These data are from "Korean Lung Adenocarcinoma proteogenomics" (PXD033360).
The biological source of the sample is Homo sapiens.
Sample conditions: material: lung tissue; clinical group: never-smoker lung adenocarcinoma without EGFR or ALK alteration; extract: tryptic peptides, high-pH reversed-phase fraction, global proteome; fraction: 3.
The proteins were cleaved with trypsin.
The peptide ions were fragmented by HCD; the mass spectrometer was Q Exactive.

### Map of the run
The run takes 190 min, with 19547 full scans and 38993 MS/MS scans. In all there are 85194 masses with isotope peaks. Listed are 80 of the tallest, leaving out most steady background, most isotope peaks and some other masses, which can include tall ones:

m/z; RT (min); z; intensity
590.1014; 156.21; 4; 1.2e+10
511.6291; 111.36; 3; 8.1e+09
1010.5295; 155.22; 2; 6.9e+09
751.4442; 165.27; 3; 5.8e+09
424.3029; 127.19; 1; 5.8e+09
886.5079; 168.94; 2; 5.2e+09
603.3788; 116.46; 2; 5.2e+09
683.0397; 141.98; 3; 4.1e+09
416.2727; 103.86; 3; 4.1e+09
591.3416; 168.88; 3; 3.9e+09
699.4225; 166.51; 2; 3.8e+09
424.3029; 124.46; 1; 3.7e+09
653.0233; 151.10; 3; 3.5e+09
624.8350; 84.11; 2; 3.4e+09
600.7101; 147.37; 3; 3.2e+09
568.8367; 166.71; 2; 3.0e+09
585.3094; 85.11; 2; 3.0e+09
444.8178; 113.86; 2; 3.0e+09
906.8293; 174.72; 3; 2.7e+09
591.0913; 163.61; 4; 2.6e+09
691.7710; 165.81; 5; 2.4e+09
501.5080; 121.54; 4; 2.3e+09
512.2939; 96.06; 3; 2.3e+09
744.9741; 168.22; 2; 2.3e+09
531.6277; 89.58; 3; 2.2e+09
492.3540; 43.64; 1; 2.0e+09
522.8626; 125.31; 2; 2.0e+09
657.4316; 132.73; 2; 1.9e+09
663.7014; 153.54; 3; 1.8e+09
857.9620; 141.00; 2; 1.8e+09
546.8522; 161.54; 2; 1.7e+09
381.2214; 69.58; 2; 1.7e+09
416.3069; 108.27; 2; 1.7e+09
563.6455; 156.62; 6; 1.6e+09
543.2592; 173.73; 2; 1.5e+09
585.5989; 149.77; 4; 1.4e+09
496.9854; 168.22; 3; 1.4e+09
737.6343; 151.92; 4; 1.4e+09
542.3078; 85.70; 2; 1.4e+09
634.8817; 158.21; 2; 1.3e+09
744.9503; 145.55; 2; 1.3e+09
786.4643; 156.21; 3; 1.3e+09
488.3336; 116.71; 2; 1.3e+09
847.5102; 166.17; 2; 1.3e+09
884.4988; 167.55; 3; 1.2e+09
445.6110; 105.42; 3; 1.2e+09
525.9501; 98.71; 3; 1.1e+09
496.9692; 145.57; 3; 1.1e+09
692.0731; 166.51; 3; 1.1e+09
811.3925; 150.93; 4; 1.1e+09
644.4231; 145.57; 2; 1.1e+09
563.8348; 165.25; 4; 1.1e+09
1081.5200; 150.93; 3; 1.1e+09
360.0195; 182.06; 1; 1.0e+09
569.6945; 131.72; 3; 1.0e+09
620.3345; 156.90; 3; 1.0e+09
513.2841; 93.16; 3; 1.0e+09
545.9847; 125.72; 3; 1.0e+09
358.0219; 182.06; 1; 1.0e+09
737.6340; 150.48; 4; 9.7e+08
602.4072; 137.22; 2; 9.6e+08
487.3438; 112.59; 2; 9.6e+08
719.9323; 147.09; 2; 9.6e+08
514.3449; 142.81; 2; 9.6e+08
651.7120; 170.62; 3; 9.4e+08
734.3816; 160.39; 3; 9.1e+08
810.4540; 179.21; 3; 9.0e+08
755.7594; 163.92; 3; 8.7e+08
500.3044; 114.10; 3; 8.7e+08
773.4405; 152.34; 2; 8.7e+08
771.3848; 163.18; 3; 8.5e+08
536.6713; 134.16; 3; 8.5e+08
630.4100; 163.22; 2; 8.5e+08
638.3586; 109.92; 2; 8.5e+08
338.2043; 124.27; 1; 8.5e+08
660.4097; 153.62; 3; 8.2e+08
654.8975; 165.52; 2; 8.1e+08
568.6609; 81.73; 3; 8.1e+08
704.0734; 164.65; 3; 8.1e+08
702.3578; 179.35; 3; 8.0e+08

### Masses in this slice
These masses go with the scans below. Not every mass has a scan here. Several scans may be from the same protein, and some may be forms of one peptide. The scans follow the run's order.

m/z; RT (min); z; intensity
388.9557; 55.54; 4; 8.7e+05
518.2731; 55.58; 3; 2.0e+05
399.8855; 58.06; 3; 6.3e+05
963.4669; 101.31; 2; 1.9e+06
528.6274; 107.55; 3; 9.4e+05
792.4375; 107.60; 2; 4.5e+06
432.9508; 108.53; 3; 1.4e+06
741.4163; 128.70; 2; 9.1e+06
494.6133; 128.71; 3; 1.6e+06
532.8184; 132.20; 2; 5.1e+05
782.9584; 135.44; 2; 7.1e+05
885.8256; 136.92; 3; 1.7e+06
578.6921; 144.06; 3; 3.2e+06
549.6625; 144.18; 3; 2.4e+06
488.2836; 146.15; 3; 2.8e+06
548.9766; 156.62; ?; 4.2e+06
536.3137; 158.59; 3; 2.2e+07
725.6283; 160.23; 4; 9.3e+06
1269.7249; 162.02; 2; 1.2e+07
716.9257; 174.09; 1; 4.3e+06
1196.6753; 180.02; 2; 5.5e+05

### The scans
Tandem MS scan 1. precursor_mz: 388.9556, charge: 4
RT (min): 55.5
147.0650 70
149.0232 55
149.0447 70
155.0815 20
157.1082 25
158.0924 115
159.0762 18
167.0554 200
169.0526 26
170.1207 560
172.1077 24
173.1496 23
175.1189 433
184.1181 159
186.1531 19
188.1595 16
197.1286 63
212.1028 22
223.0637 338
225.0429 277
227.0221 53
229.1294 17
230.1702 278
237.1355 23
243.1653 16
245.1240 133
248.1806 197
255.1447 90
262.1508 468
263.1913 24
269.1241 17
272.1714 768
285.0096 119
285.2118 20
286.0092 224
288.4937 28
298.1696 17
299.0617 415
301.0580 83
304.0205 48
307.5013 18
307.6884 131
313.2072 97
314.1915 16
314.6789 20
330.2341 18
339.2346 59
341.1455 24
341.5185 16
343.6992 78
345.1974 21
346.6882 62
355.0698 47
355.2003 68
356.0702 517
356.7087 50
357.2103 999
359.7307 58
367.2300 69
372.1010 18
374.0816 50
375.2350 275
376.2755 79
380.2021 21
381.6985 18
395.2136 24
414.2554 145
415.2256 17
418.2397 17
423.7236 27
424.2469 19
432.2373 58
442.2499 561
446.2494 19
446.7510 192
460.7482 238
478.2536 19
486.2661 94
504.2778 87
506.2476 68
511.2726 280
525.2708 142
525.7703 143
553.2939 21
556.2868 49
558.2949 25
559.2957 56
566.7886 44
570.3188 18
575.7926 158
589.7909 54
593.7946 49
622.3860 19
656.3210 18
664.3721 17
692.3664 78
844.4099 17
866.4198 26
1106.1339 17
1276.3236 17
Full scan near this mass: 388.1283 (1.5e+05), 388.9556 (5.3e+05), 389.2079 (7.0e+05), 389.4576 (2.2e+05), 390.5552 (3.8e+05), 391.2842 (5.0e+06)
Assignment: [TMT6plex]-HGERPGGEELSR (99%)
Peak labels: y2 = 262.1508, y1 = 175.1189, intact tag = 230.1702, y3 = 375.2350, b7(2+) = 460.7482, b1(2+) = 184.1181, b8(2+)+i = 525.7703, b8(2+) = 525.2708, y2-NH3 = 245.1240, y1-NH3 = 158.0924, y4-H2O = 486.2661, y4 = 504.2778, b4-NH3 = 692.3664, b1 = 367.2300, b4(2+) = 355.2003, b4-NH3(2+) = 346.6882, a1 = 339.2346, b6(2+) = 432.2373, b9(2+) = 589.7909, y11(2+) = 593.7946, b6(3+) = 288.4937, b6-NH3(2+) = 423.7236, y1-H2O = 157.1082, internal-PGGE = 341.1455, b5-NH3(2+) = 395.2136, b4(3+) = 237.1355, internal-PGG = 212.1028, b3 = 553.2939, b2 = 424.2469, b7(3+) = 307.5013, y8 = 844.4099

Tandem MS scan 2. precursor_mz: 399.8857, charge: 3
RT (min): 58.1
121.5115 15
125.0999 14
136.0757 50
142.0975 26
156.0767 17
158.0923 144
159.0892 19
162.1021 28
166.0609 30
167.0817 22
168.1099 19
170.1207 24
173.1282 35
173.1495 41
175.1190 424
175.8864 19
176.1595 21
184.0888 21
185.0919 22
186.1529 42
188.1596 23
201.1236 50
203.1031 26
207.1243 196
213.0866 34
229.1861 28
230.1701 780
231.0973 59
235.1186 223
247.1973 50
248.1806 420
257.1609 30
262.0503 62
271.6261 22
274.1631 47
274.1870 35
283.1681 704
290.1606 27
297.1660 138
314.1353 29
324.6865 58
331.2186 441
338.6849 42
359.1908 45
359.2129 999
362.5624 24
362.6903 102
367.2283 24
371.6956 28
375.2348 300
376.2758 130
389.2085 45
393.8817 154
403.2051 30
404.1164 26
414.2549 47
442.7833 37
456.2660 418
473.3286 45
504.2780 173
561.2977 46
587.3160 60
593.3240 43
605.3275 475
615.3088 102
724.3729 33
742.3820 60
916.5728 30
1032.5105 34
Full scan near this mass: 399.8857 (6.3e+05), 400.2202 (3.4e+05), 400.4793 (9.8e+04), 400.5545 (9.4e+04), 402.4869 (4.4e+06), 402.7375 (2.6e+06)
Assignment: [TMT6plex]-EPHTETVR (99%)
Peak labels: b1 = 359.2129, intact tag = 230.1701, y5 = 605.3275, a1 = 331.2186, y1 = 175.1190, b2 = 456.2660, y3 = 375.2348, internal-PH = 235.1186, internal-PH-CO = 207.1243, y4 = 504.2780, parent-H2O(3+) = 393.8817, y1-NH3 = 158.0923, b3(2+) = 297.1660, y6-H2O(2+) = 362.6903, y5-H2O = 587.3160, y6 = 742.3820, internal-TE = 231.0973, internal-TV = 201.1236, b3 = 593.3240, b4-H2O(2+) = 338.6849, internal-TV-CO = 173.1282, y2 = 274.1870, internal-TE-H2O = 213.0866, y6-H2O = 724.3729, b5-H2O(2+) = 403.2051, y2-NH3 = 257.1609, y6(2+) = 371.6956, internal-TE-CO = 203.1031

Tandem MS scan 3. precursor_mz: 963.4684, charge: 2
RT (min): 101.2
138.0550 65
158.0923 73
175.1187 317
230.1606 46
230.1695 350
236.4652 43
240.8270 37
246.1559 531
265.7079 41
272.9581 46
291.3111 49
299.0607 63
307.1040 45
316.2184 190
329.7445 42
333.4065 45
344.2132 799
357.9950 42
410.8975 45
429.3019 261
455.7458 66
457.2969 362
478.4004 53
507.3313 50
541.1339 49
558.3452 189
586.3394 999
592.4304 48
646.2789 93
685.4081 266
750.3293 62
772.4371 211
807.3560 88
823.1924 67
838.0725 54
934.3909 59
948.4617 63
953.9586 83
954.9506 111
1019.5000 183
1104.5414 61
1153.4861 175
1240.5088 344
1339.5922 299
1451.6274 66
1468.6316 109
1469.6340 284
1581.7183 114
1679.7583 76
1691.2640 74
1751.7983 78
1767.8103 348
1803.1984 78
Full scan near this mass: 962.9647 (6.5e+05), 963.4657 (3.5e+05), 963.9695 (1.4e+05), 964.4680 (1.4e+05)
Assignment: not identified

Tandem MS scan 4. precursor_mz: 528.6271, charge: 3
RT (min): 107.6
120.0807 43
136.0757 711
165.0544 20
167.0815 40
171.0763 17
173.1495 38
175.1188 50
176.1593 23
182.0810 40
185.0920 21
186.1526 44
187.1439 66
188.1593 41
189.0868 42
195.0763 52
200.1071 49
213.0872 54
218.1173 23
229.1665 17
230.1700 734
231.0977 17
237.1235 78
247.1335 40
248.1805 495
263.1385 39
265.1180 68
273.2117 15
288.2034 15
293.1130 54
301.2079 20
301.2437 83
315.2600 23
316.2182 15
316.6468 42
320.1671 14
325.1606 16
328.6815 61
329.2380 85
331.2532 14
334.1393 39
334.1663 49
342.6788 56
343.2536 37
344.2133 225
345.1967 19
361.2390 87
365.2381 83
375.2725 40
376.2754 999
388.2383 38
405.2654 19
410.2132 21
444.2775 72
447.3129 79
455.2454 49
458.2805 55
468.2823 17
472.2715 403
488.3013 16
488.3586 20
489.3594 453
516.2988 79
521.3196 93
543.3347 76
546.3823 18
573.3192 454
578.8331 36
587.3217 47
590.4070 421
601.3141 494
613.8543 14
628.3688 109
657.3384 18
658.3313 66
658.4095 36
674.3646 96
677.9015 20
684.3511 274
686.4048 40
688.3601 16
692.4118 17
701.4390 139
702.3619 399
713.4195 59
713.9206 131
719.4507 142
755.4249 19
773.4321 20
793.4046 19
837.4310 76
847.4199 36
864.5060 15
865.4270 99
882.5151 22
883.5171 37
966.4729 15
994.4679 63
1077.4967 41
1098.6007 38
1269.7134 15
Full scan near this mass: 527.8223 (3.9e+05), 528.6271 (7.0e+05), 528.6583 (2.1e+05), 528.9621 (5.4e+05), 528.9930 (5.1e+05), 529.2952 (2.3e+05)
Assignment: [TMT6plex]-NQETYETLK[TMT6plex] (99%)
Peak labels: y1 = 376.2754, intact tag = 230.1700, imm Y = 136.0757, b3 = 601.3141, a3 = 573.3192, y2 = 489.3594, y3 = 590.4070, b2 = 472.2715, b4 = 702.3619, b4-H2O = 684.3511, b1 = 344.2133, y4 = 719.4507, y4-H2O = 701.4390, b5 = 865.4270, a4 = 674.3646, internal-TY-CO = 237.1235, a5 = 837.4310, a2 = 444.2775, internal-TY = 265.1180, b6 = 994.4679, internal-YE = 293.1130, internal-ET-H2O = 213.0872, b2-NH3 = 455.2454, b7-H2O = 1077.4967, b5-H2O = 847.4199, y5 = 882.5151, internal-ET = 231.0977, a1 = 316.2182, y5-H2O = 864.5060, a6 = 966.4729

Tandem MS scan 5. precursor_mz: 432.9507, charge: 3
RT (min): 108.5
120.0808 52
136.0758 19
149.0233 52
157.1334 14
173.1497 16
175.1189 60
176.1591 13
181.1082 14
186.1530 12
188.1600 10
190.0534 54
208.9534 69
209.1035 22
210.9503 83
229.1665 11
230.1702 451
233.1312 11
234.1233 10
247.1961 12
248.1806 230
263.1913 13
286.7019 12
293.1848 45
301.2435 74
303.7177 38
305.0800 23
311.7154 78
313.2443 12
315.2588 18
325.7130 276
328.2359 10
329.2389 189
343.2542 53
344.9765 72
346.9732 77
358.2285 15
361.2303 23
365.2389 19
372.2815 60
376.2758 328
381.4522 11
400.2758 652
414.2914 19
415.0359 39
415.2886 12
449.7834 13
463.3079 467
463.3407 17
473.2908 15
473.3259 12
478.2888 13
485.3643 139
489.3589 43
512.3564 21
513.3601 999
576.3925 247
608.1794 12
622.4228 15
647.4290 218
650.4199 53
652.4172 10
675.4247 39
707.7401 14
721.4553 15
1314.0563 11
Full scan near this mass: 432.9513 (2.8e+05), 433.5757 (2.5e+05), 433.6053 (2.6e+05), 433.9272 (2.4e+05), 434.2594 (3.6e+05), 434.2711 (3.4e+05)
Assignment: [TMT6plex]-VALHALSK[TMT6plex] (99%)
Peak labels: b3 = 513.3601, b2 = 400.2758, y2 = 463.3079, intact tag = 230.1702, y1 = 376.2758, b4(2+) = 325.7130, y3 = 576.3925, y4 = 647.4290, b1 = 329.2389, a3 = 485.3643, a1 = 301.2435, a2 = 372.2815, b4 = 650.4199, b5(2+) = 361.2303, internal-HA = 209.1035, b5 = 721.4553, a4 = 622.4228, internal-HA-CO = 181.1082

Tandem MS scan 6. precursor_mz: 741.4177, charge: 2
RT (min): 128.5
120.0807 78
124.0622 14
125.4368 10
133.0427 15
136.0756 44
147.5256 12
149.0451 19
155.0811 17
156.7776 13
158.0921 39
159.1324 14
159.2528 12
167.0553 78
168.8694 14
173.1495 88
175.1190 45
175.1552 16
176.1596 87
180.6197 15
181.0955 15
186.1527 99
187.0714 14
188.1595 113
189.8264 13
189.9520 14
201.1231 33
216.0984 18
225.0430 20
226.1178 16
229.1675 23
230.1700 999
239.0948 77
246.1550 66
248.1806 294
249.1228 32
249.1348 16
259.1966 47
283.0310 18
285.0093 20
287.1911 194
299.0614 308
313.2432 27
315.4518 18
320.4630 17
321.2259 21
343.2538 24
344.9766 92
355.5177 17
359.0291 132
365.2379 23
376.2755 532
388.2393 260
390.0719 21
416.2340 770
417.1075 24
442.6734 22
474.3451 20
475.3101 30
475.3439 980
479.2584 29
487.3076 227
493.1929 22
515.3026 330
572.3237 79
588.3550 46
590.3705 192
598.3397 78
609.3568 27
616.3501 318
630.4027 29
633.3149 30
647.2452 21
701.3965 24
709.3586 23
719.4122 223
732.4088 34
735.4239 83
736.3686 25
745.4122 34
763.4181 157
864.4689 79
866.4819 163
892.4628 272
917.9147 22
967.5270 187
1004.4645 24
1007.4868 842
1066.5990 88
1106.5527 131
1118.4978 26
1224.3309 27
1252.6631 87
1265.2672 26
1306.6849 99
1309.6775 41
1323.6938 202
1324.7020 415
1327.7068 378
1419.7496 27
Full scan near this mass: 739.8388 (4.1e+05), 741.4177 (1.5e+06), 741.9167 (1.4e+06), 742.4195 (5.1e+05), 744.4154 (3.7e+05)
Assignment: [TMT6plex]-GEVTFEDVK[TMT6plex] (99%)
Peak labels: intact tag = 230.1700, y2 = 475.3439, b7 = 1007.4868, b2 = 416.2340, y1 = 376.2755, b3 = 515.3026, b4 = 616.3501, b6 = 892.4628, a2 = 388.2393, a3 = 487.3076, y4 = 719.4122, b1 = 287.1911, y3 = 590.3705, y6 = 967.5270, y5 = 866.4819, b5 = 763.4181, b8 = 1106.5527, y7 = 1066.5990, a5 = 735.4239, a6 = 864.4689, b4-H2O = 598.3397, imm F = 120.0807, a1 = 259.1966, a4 = 588.3550, parent-H2O(2+) = 732.4088, b5-H2O = 745.4122, internal-VT = 201.1231, internal-TF = 249.1228, y4-H2O = 701.3965, internal-TFED = 493.1929

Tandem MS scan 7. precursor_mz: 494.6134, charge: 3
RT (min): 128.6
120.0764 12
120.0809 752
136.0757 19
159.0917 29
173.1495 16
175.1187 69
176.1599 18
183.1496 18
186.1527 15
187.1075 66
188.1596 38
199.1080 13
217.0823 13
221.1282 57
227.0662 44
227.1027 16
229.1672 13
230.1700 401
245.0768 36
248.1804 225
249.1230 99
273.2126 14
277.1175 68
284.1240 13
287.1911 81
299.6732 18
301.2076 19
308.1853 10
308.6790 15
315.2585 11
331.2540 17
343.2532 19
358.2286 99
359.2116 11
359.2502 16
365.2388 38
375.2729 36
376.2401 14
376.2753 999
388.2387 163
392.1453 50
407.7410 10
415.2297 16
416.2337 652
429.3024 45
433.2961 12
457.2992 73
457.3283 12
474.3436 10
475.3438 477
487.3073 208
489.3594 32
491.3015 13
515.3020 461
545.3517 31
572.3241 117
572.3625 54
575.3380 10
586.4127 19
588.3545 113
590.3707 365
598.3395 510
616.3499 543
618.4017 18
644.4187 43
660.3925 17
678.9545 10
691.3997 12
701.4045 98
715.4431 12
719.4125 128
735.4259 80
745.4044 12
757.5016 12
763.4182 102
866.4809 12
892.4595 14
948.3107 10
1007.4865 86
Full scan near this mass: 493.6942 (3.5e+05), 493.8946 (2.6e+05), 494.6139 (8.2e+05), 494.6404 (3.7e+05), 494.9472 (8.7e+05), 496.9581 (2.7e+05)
The same neutral mass as scan 6, at another charge and at about the same time. Shared peaks include scan 6's b5, b6, b7, y1, y2, y3, y4 and y5.
Assignment: [TMT6plex]-GEVTFEDVK[TMT6plex] (99%)
Peak labels: y1 = 376.2753, imm F = 120.0809, b2 = 416.2337, b4 = 616.3499, b4-H2O = 598.3395, y2 = 475.3438, b3 = 515.3020, intact tag = 230.1700, y3 = 590.3707, a3 = 487.3073, a2 = 388.2387, y4 = 719.4125, a4 = 588.3545, b5 = 763.4182, internal-TF = 249.1230, y4-H2O = 701.4045, b7 = 1007.4865, b1 = 287.1911, a5 = 735.4259, internal-FE = 277.1175, internal-TF-CO = 221.1282, y3-H2O = 572.3625, internal-FED = 392.1453, internal-ED-H2O = 227.0662, internal-ED = 245.0768, y1-NH3 = 359.2502, b6 = 892.4595, internal-ED-CO = 217.0823, y5 = 866.4809, b5-H2O = 745.4044

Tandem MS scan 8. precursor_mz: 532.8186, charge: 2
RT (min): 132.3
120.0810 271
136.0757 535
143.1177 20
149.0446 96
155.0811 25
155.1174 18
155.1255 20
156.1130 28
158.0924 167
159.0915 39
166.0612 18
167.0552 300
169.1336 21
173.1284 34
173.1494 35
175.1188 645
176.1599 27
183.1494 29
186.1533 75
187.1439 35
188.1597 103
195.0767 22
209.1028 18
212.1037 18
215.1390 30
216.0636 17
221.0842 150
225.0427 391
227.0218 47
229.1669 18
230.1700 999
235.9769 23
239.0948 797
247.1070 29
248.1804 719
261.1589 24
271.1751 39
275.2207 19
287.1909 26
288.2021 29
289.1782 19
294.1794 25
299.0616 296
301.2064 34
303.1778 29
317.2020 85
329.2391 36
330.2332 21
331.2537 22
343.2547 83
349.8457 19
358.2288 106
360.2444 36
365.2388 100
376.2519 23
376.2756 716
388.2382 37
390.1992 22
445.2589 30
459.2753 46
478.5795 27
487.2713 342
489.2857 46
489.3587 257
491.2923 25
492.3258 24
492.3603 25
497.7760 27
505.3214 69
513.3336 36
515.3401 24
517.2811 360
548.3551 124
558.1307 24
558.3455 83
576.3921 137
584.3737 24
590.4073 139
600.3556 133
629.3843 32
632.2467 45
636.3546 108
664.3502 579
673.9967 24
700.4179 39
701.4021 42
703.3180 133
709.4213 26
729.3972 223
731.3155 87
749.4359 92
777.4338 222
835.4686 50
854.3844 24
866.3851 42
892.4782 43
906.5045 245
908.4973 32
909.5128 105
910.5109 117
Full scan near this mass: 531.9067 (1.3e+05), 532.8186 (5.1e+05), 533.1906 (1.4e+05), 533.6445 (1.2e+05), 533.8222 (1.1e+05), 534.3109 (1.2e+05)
Assignment: [TMT6plex]-SAEFLLR (65%)
Peak labels: intact tag = 230.1700, y1 = 175.1188, b4 = 664.3502, b3 = 517.2811, imm F = 120.0810, b5 = 777.4338, y1-NH3 = 158.0924, y4 = 548.3551, a4 = 636.3546, a5 = 749.4359, b1 = 317.2020, a3 = 489.2857, y2-NH3 = 271.1751, b2 = 388.2382, a2 = 360.2444, y2 = 288.2021, internal-EFL = 390.1992

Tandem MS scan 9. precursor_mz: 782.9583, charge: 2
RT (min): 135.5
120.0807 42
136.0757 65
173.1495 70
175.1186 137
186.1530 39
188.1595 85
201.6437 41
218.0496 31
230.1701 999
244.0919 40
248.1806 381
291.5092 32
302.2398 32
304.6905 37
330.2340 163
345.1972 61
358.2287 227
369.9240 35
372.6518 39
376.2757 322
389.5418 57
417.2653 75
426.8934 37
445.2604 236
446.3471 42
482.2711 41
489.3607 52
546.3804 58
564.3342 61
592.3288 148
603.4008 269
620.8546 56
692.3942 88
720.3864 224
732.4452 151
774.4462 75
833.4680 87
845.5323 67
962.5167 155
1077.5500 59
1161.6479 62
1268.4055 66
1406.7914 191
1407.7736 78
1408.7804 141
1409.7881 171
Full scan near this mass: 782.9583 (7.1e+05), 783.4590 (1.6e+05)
Assignment: [TMT6plex]-QSFQLEGGLK[TMT6plex] (99%)
Peak labels: intact tag = 230.1701, y1 = 376.2757, y4 = 603.4008, b2 = 445.2604, b1 = 358.2287, b4 = 720.3864, a1 = 330.2340, b6 = 962.5167, y5 = 732.4452, b3 = 592.3288, a4 = 692.3942, b5 = 833.4680, parent-NH3(2+) = 774.4462, a2 = 417.2653, y6 = 845.5323, a3 = 564.3342, y3 = 546.3804, y2 = 489.3607, imm F = 120.0807, internal-EGG = 244.0919

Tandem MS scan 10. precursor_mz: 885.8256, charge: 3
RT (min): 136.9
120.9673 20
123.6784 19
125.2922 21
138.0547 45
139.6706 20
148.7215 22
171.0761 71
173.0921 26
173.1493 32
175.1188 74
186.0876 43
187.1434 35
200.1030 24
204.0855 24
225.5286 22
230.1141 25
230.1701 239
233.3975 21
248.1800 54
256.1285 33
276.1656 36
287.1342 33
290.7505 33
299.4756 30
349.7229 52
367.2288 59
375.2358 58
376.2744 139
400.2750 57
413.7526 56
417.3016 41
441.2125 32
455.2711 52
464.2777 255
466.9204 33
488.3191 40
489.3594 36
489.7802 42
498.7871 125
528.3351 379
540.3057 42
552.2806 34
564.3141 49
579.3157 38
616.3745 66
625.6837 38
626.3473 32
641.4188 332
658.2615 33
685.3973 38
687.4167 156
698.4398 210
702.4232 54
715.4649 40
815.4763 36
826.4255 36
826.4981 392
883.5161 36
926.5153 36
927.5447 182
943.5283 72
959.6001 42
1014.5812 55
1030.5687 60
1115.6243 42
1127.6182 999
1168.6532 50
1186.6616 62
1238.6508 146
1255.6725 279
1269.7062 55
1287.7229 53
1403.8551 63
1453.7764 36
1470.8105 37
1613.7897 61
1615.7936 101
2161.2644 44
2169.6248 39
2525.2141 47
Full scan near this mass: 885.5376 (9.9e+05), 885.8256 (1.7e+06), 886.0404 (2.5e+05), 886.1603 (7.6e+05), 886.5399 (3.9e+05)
Assignment: [TMT6plex]-GLQLGQTSTATIQPSQQAQIVTR (99%)
Peak labels: y10 = 1127.6182, b6 = 826.4981, b3 = 528.3351, b4 = 641.4188, y11 = 1255.6725, intact tag = 230.1701, b5 = 698.4398, b7 = 927.5447, y6 = 687.4167, y11-NH3 = 1238.6508, y1 = 175.1188, y8 = 943.5283, y5 = 616.3745, b10 = 1186.6616, y9 = 1030.5687, y3 = 375.2358, b2 = 400.2750, b8 = 1014.5812, b11-H2O = 1269.7062, b11 = 1287.7229, b10-H2O = 1168.6532, y10(2+) = 564.3141, internal-GQ = 186.0876, b9 = 1115.6243, y4 = 488.3191, y2 = 276.1656, y8-NH3 = 926.5153, y7 = 815.4763, internal-GQT = 287.1342, internal-QPSQ = 441.2125, internal-TA = 173.0921, internal-QT = 230.1141, internal-QA = 200.1030

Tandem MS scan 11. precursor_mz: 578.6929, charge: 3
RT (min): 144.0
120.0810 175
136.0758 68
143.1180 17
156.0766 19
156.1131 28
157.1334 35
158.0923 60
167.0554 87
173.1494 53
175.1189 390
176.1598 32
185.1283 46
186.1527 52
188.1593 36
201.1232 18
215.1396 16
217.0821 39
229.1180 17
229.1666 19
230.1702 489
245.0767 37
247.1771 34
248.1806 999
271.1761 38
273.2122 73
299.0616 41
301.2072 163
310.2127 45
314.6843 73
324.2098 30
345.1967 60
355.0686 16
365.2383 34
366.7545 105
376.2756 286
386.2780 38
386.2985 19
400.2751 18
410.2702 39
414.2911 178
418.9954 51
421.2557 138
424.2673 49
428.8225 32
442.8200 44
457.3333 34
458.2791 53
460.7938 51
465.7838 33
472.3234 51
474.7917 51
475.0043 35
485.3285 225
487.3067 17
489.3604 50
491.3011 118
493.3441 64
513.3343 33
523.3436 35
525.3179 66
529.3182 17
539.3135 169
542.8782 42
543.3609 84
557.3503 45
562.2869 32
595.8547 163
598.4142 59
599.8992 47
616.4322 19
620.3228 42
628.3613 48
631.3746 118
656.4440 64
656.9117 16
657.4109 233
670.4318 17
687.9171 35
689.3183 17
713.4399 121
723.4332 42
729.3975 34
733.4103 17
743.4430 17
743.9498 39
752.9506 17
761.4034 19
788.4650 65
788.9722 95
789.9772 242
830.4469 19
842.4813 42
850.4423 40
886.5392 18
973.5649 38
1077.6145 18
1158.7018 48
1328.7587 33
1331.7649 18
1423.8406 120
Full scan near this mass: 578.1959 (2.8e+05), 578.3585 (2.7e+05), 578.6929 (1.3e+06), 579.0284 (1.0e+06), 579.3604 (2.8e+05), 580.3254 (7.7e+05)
Assignment: [TMT6plex]-AIK[TMT6plex]LTVNDFVR (99%)
Peak labels: intact tag = 230.1702, y1 = 175.1189, b8(2+) = 657.4109, b2 = 414.2911, imm F = 120.0810, b1 = 301.2072, y3 = 421.2557, a1 = 273.2122, b5(2+) = 493.3441, y1-NH3 = 158.0923, b7(2+) = 599.8992, b4(2+) = 442.8200, b6(2+) = 542.8782, y7 = 850.4423, b3(2+) = 386.2780, a2 = 386.2985

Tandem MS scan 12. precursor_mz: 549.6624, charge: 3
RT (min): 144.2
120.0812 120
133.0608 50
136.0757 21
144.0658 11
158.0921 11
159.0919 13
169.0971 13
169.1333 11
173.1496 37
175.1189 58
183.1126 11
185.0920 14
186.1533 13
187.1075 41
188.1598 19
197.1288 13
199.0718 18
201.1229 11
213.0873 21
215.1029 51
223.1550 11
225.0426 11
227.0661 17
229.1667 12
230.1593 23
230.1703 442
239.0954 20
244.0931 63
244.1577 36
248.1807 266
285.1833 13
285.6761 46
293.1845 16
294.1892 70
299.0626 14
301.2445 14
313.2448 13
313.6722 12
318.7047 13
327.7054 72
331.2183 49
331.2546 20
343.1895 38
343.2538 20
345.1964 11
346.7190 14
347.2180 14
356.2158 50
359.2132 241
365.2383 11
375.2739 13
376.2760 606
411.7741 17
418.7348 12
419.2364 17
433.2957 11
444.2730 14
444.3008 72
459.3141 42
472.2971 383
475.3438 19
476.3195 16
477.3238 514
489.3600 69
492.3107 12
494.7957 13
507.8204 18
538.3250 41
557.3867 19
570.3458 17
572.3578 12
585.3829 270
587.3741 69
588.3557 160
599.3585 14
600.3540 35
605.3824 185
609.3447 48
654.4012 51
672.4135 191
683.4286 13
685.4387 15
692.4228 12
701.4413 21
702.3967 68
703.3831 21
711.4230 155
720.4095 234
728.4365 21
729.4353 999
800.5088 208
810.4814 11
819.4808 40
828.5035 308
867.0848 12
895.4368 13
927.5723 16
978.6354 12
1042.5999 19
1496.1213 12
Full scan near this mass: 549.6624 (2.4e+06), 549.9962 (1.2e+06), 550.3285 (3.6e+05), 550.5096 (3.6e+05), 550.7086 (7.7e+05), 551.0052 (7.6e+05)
Assignment: [TMT6plex]-ELLSGVVDQTK[TMT6plex] (99%)
Peak labels: b5 = 729.4353, y1 = 376.2760, y2 = 477.3238, intact tag = 230.1703, b2 = 472.2971, b6 = 828.5035, b3 = 585.3829, b1 = 359.2132, y4 = 720.4095, a6 = 800.5088, b4 = 672.4135, y3 = 605.3824, b5-H2O = 711.4230, a2 = 444.3008, y3-H2O(2+) = 294.1892, y3-H2O = 587.3741, y4-H2O = 702.3967, internal-DQ = 244.0931, internal-VD = 215.1029, b4-H2O = 654.4012, a1 = 331.2183, y2-H2O = 459.3141, internal-VD-CO = 187.1075, y5 = 819.4808, y2-H2O(2+) = 230.1593, y4-NH3 = 703.3831, a5 = 701.4413, a3 = 557.3867, b8 = 1042.5999, b7 = 927.5723, internal-LS-H2O = 183.1126, internal-LS = 201.1229

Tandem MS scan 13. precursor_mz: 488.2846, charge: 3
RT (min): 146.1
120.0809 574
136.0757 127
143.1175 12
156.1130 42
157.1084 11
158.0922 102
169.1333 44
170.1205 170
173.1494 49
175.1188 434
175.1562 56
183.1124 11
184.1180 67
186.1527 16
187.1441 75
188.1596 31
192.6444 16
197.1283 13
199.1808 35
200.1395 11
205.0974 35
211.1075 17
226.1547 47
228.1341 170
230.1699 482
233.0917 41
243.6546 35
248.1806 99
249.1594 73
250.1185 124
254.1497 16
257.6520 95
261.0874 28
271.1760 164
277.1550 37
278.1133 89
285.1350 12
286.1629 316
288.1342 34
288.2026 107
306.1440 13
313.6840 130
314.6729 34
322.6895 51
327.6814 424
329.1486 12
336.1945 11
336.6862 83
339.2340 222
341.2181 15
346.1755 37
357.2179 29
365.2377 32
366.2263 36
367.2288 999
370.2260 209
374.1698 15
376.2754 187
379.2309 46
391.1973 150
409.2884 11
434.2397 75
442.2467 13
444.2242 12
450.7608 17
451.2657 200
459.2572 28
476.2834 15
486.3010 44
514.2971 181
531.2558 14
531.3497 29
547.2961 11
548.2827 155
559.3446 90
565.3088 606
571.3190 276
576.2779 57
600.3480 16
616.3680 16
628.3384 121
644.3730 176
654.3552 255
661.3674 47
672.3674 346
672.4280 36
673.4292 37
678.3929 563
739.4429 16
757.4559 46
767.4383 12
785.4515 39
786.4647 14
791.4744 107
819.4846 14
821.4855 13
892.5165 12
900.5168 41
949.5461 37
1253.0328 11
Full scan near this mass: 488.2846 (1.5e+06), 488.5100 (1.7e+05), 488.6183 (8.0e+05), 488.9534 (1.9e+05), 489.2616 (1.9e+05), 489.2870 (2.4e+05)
Assignment: [TMT6plex]-HFGTILNYLR (99%)
Peak labels: b1 = 367.2288, y4 = 565.3088, imm F = 120.0809, y5 = 678.3929, intact tag = 230.1699, y1 = 175.1188, b4-H2O(2+) = 327.6814, b4 = 672.3674, b3(2+) = 286.1629, b3 = 571.3190, b4-H2O = 654.3552, a1 = 339.2340, y3 = 451.2657, b2 = 514.2971, a4 = 644.3730, internal-LN = 228.1341, y2-NH3 = 271.1760, y4-NH3 = 548.2827, internal-LNY = 391.1973, imm Y = 136.0757, internal-NY-CO = 250.1185, y2 = 288.2026, y6 = 791.4744, y1-NH3 = 158.0922, b2(2+) = 257.6520, internal-NY = 278.1133, b4(2+) = 336.6862, y3-NH3 = 434.2397, b1(2+) = 184.1180, y5-NH3 = 661.3674, a5 = 757.4559, a2 = 486.3010, b5 = 785.4515, y8 = 949.5461, b3-H2O(2+) = 277.1550, internal-FG = 205.0974, internal-FGT-H2O = 288.1342, internal-ILN = 341.2181, internal-FGT = 306.1440, y7 = 892.5165, b5-H2O = 767.4383, y1-H2O = 157.1084, internal-LN-CO = 200.1395, y4-H2O = 547.2961

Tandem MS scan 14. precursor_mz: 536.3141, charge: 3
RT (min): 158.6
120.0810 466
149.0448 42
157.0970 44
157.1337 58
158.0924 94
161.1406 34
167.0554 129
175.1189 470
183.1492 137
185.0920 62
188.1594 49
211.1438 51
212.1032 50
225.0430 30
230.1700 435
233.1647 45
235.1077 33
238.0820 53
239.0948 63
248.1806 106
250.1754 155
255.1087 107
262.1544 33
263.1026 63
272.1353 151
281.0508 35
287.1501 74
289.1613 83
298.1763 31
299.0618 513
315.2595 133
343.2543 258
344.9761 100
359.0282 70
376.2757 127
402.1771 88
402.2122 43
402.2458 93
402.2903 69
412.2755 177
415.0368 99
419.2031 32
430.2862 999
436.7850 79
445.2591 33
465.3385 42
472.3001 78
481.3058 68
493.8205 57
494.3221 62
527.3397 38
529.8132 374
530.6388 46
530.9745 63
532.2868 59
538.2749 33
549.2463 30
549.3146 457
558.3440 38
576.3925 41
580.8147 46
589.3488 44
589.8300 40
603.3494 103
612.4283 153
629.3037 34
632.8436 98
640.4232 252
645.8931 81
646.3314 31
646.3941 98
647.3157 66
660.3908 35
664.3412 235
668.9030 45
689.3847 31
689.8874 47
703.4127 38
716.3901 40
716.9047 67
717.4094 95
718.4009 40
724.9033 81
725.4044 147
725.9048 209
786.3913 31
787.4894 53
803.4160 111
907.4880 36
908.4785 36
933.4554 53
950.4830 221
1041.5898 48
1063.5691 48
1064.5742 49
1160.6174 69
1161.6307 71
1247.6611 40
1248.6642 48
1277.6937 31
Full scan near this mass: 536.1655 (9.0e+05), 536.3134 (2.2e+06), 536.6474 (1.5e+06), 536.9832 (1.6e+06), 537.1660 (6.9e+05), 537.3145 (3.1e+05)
Assignment: [TMT6plex]-LSPIFRDFLNR (99%)
Peak labels: b2 = 430.2862, y1 = 175.1189, imm F = 120.0810, y4 = 549.3146, intact tag = 230.1700, b7(2+) = 529.8132, b1 = 343.2543, b4 = 640.4232, y5 = 664.3412, y7-NH3 = 950.4830, b2-H2O = 412.2755, a4 = 612.4283, y2-NH3 = 272.1353, internal-PI-CO = 183.1492, a1 = 315.2595, y6-NH3 = 803.4160, b8(2+) = 603.3494, y10(2+) = 632.8436, b10(2+)+i = 717.4094, y1-NH3 = 158.0924, y3 = 402.2458, y2 = 289.1613, b6(2+) = 472.3001, y9-NH3+i = 1161.6307, a2 = 402.2903, y9-NH3 = 1160.6174, b10(2+) = 716.9047, y5-NH3 = 647.3157, internal-DF = 263.1026, parent-NH3(3+)+i = 530.9745, internal-SP = 185.0920, y4-NH3 = 532.2868, b5 = 787.4894, internal-PI = 211.1438, y8-NH3+i = 1064.5742, y10-NH3+i = 1248.6642, y8-NH3 = 1063.5691, b7-NH3 = 1041.5898, parent-NH3(3+) = 530.6388, y9-NH3(2+) = 580.8147, internal-SP-CO = 157.0970, y6-NH3(2+) = 402.2122, y10-NH3 = 1247.6611, b3 = 527.3397, internal-DF-CO = 235.1077, internal-FRD = 419.2031, y5-H2O = 646.3314, internal-SPI = 298.1763

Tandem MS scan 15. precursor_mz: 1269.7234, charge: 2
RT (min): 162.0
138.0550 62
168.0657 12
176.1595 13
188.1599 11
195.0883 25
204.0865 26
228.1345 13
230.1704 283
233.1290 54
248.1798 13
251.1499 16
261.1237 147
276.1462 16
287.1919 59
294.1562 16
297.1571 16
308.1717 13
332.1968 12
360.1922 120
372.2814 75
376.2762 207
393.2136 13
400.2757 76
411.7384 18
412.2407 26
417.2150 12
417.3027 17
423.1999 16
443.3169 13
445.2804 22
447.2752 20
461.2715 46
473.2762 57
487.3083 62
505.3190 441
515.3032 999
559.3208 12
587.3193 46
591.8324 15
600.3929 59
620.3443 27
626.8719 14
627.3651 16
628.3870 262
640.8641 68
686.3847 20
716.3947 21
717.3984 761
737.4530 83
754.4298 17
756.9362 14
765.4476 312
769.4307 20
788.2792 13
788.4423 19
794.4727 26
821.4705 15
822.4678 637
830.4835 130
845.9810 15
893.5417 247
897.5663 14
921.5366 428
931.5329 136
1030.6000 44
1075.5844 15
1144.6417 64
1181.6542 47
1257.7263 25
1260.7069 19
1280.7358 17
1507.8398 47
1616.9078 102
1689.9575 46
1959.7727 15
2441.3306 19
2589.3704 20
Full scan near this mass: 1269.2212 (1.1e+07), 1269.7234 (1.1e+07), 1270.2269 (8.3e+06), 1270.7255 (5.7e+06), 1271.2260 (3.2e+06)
Assignment: [TMT6plex]-GIDIHGVPYVINVTLPDEK[TMT6plex] as its M+1 isotope (99%)
Peak labels: b3 = 515.3032, y4 = 717.3984, b6 = 822.4678, y2 = 505.3190, b7 = 921.5366, b5 = 765.4476, intact tag = 230.1704, b4 = 628.3870, a7 = 893.5417, y1 = 376.2762, internal-PY = 261.1237, y6 = 931.5329, y5 = 830.4835, internal-VPY = 360.1922, y12 = 1616.9078, a5 = 737.4530, b2 = 400.2757, a2 = 372.2814, b10(2+) = 640.8641, y8 = 1144.6417, a3 = 487.3083, a4 = 600.3929, b1 = 287.1919, internal-PYVI = 473.2762, internal-PY-CO = 233.1290, b9 = 1181.6542, b12 = 1507.8398, b14-H2O = 1689.9575, internal-PYVIN = 587.3193, y7 = 1030.6000, y3 = 620.3443, a6 = 794.4727, internal-HG = 195.0883, y9 = 1257.7263, internal-PYVINV = 686.3847, parent-NH3(2+) = 1260.7069, b12(2+) = 754.4298, internal-HGV = 294.1562, internal-DIHG = 423.1999, internal-IH = 251.1499, b14-NH3(2+) = 845.9810, internal-IN = 228.1345, internal-IHG = 308.1717, internal-GVPY = 417.2150

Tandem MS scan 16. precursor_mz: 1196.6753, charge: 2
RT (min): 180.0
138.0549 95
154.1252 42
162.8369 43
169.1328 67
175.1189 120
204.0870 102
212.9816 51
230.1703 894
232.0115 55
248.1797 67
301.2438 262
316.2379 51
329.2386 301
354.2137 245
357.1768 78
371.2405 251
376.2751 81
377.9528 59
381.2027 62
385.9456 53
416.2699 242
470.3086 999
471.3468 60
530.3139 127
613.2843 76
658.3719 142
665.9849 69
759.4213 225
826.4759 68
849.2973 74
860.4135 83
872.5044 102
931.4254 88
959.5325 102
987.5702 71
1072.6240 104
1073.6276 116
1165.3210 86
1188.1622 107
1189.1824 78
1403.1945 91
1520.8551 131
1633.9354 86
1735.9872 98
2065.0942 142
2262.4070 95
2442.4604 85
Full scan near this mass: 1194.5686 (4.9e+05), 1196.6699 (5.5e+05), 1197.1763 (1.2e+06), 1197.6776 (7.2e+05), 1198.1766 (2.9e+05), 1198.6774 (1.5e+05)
Assignment: [TMT6plex]-VSNQTLSLFFTVLQDVPVR (99%)
Peak labels: y4 = 470.3086, intact tag = 230.1703, b1 = 329.2386, a1 = 301.2438, y3 = 371.2405, y3-NH3 = 354.2137, b2 = 416.2699, b5 = 759.4213, b4 = 658.3719, y13 = 1520.8551, b3 = 530.3139, y1 = 175.1189, b8+i = 1073.6276, parent-NH3(2+) = 1188.1622, b8 = 1072.6240, b6 = 872.5044, b7 = 959.5325, y14 = 1633.9354, internal-LQD = 357.1768, y7 = 826.4759

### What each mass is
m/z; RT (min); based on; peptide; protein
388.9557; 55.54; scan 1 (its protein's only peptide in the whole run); [TMT6plex]-HGERPGGEELSR; MRM1 (rests on one peptide)
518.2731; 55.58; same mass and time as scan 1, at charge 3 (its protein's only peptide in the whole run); [TMT6plex]-HGERPGGEELSR; MRM1 (rests on one peptide)
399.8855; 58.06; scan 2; [TMT6plex]-EPHTETVR; A2M
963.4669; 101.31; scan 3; unlabelled; -
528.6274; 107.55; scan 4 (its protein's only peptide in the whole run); [TMT6plex]-NQETYETLK[TMT6plex]; FCER1G (rests on one peptide)
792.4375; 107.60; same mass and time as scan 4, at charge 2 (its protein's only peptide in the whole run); [TMT6plex]-NQETYETLK[TMT6plex]; FCER1G (rests on one peptide)
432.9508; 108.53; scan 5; [TMT6plex]-VALHALSK[TMT6plex]; A2M
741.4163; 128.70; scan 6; [TMT6plex]-GEVTFEDVK[TMT6plex]; SLC25A13
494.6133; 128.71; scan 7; [TMT6plex]-GEVTFEDVK[TMT6plex]; SLC25A13
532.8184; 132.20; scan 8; [TMT6plex]-SAEFLLR (uncertain); CAPN13, if the peptide is right
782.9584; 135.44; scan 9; [TMT6plex]-QSFQLEGGLK[TMT6plex]; A2M
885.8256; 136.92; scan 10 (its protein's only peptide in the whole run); [TMT6plex]-GLQLGQTSTATIQPSQQAQIVTR; TOX4 (rests on one peptide)
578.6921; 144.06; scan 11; [TMT6plex]-AIK[TMT6plex]LTVNDFVR; SLC25A13 (or a close relative)
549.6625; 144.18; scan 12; [TMT6plex]-ELLSGVVDQTK[TMT6plex]; SLC25A13
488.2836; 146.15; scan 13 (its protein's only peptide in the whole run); [TMT6plex]-HFGTILNYLR; KCTD13 (or a close relative) (rests on one peptide)
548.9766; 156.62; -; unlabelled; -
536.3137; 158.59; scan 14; [TMT6plex]-LSPIFRDFLNR; PAK2
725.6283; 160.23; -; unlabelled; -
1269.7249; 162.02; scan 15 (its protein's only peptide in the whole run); [TMT6plex]-GIDIHGVPYVINVTLPDEK[TMT6plex] as its M+1 isotope; DDX1 (rests on one peptide)
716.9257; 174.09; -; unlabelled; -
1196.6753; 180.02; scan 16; [TMT6plex]-VSNQTLSLFFTVLQDVPVR; A2M

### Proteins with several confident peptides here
- Scans 2, 5, 9 and 16: 4 peptides of Alpha-2-macroglobulin (A2M, P01023). These scans cover residues 179-188, 725-732, 1256-1263 and 1422-1440 of its 1474 residues.
- Scans 6, 7, 11 and 12: 3 peptides of Electrogenic aspartate/glutamate antiporter SLC25A13, mitochondrial (SLC25A13, Q9UJS0). These scans cover residues 59-69, 105-113 and 406-416 of its 675 residues. 1 of the peptides could also come from a close relative.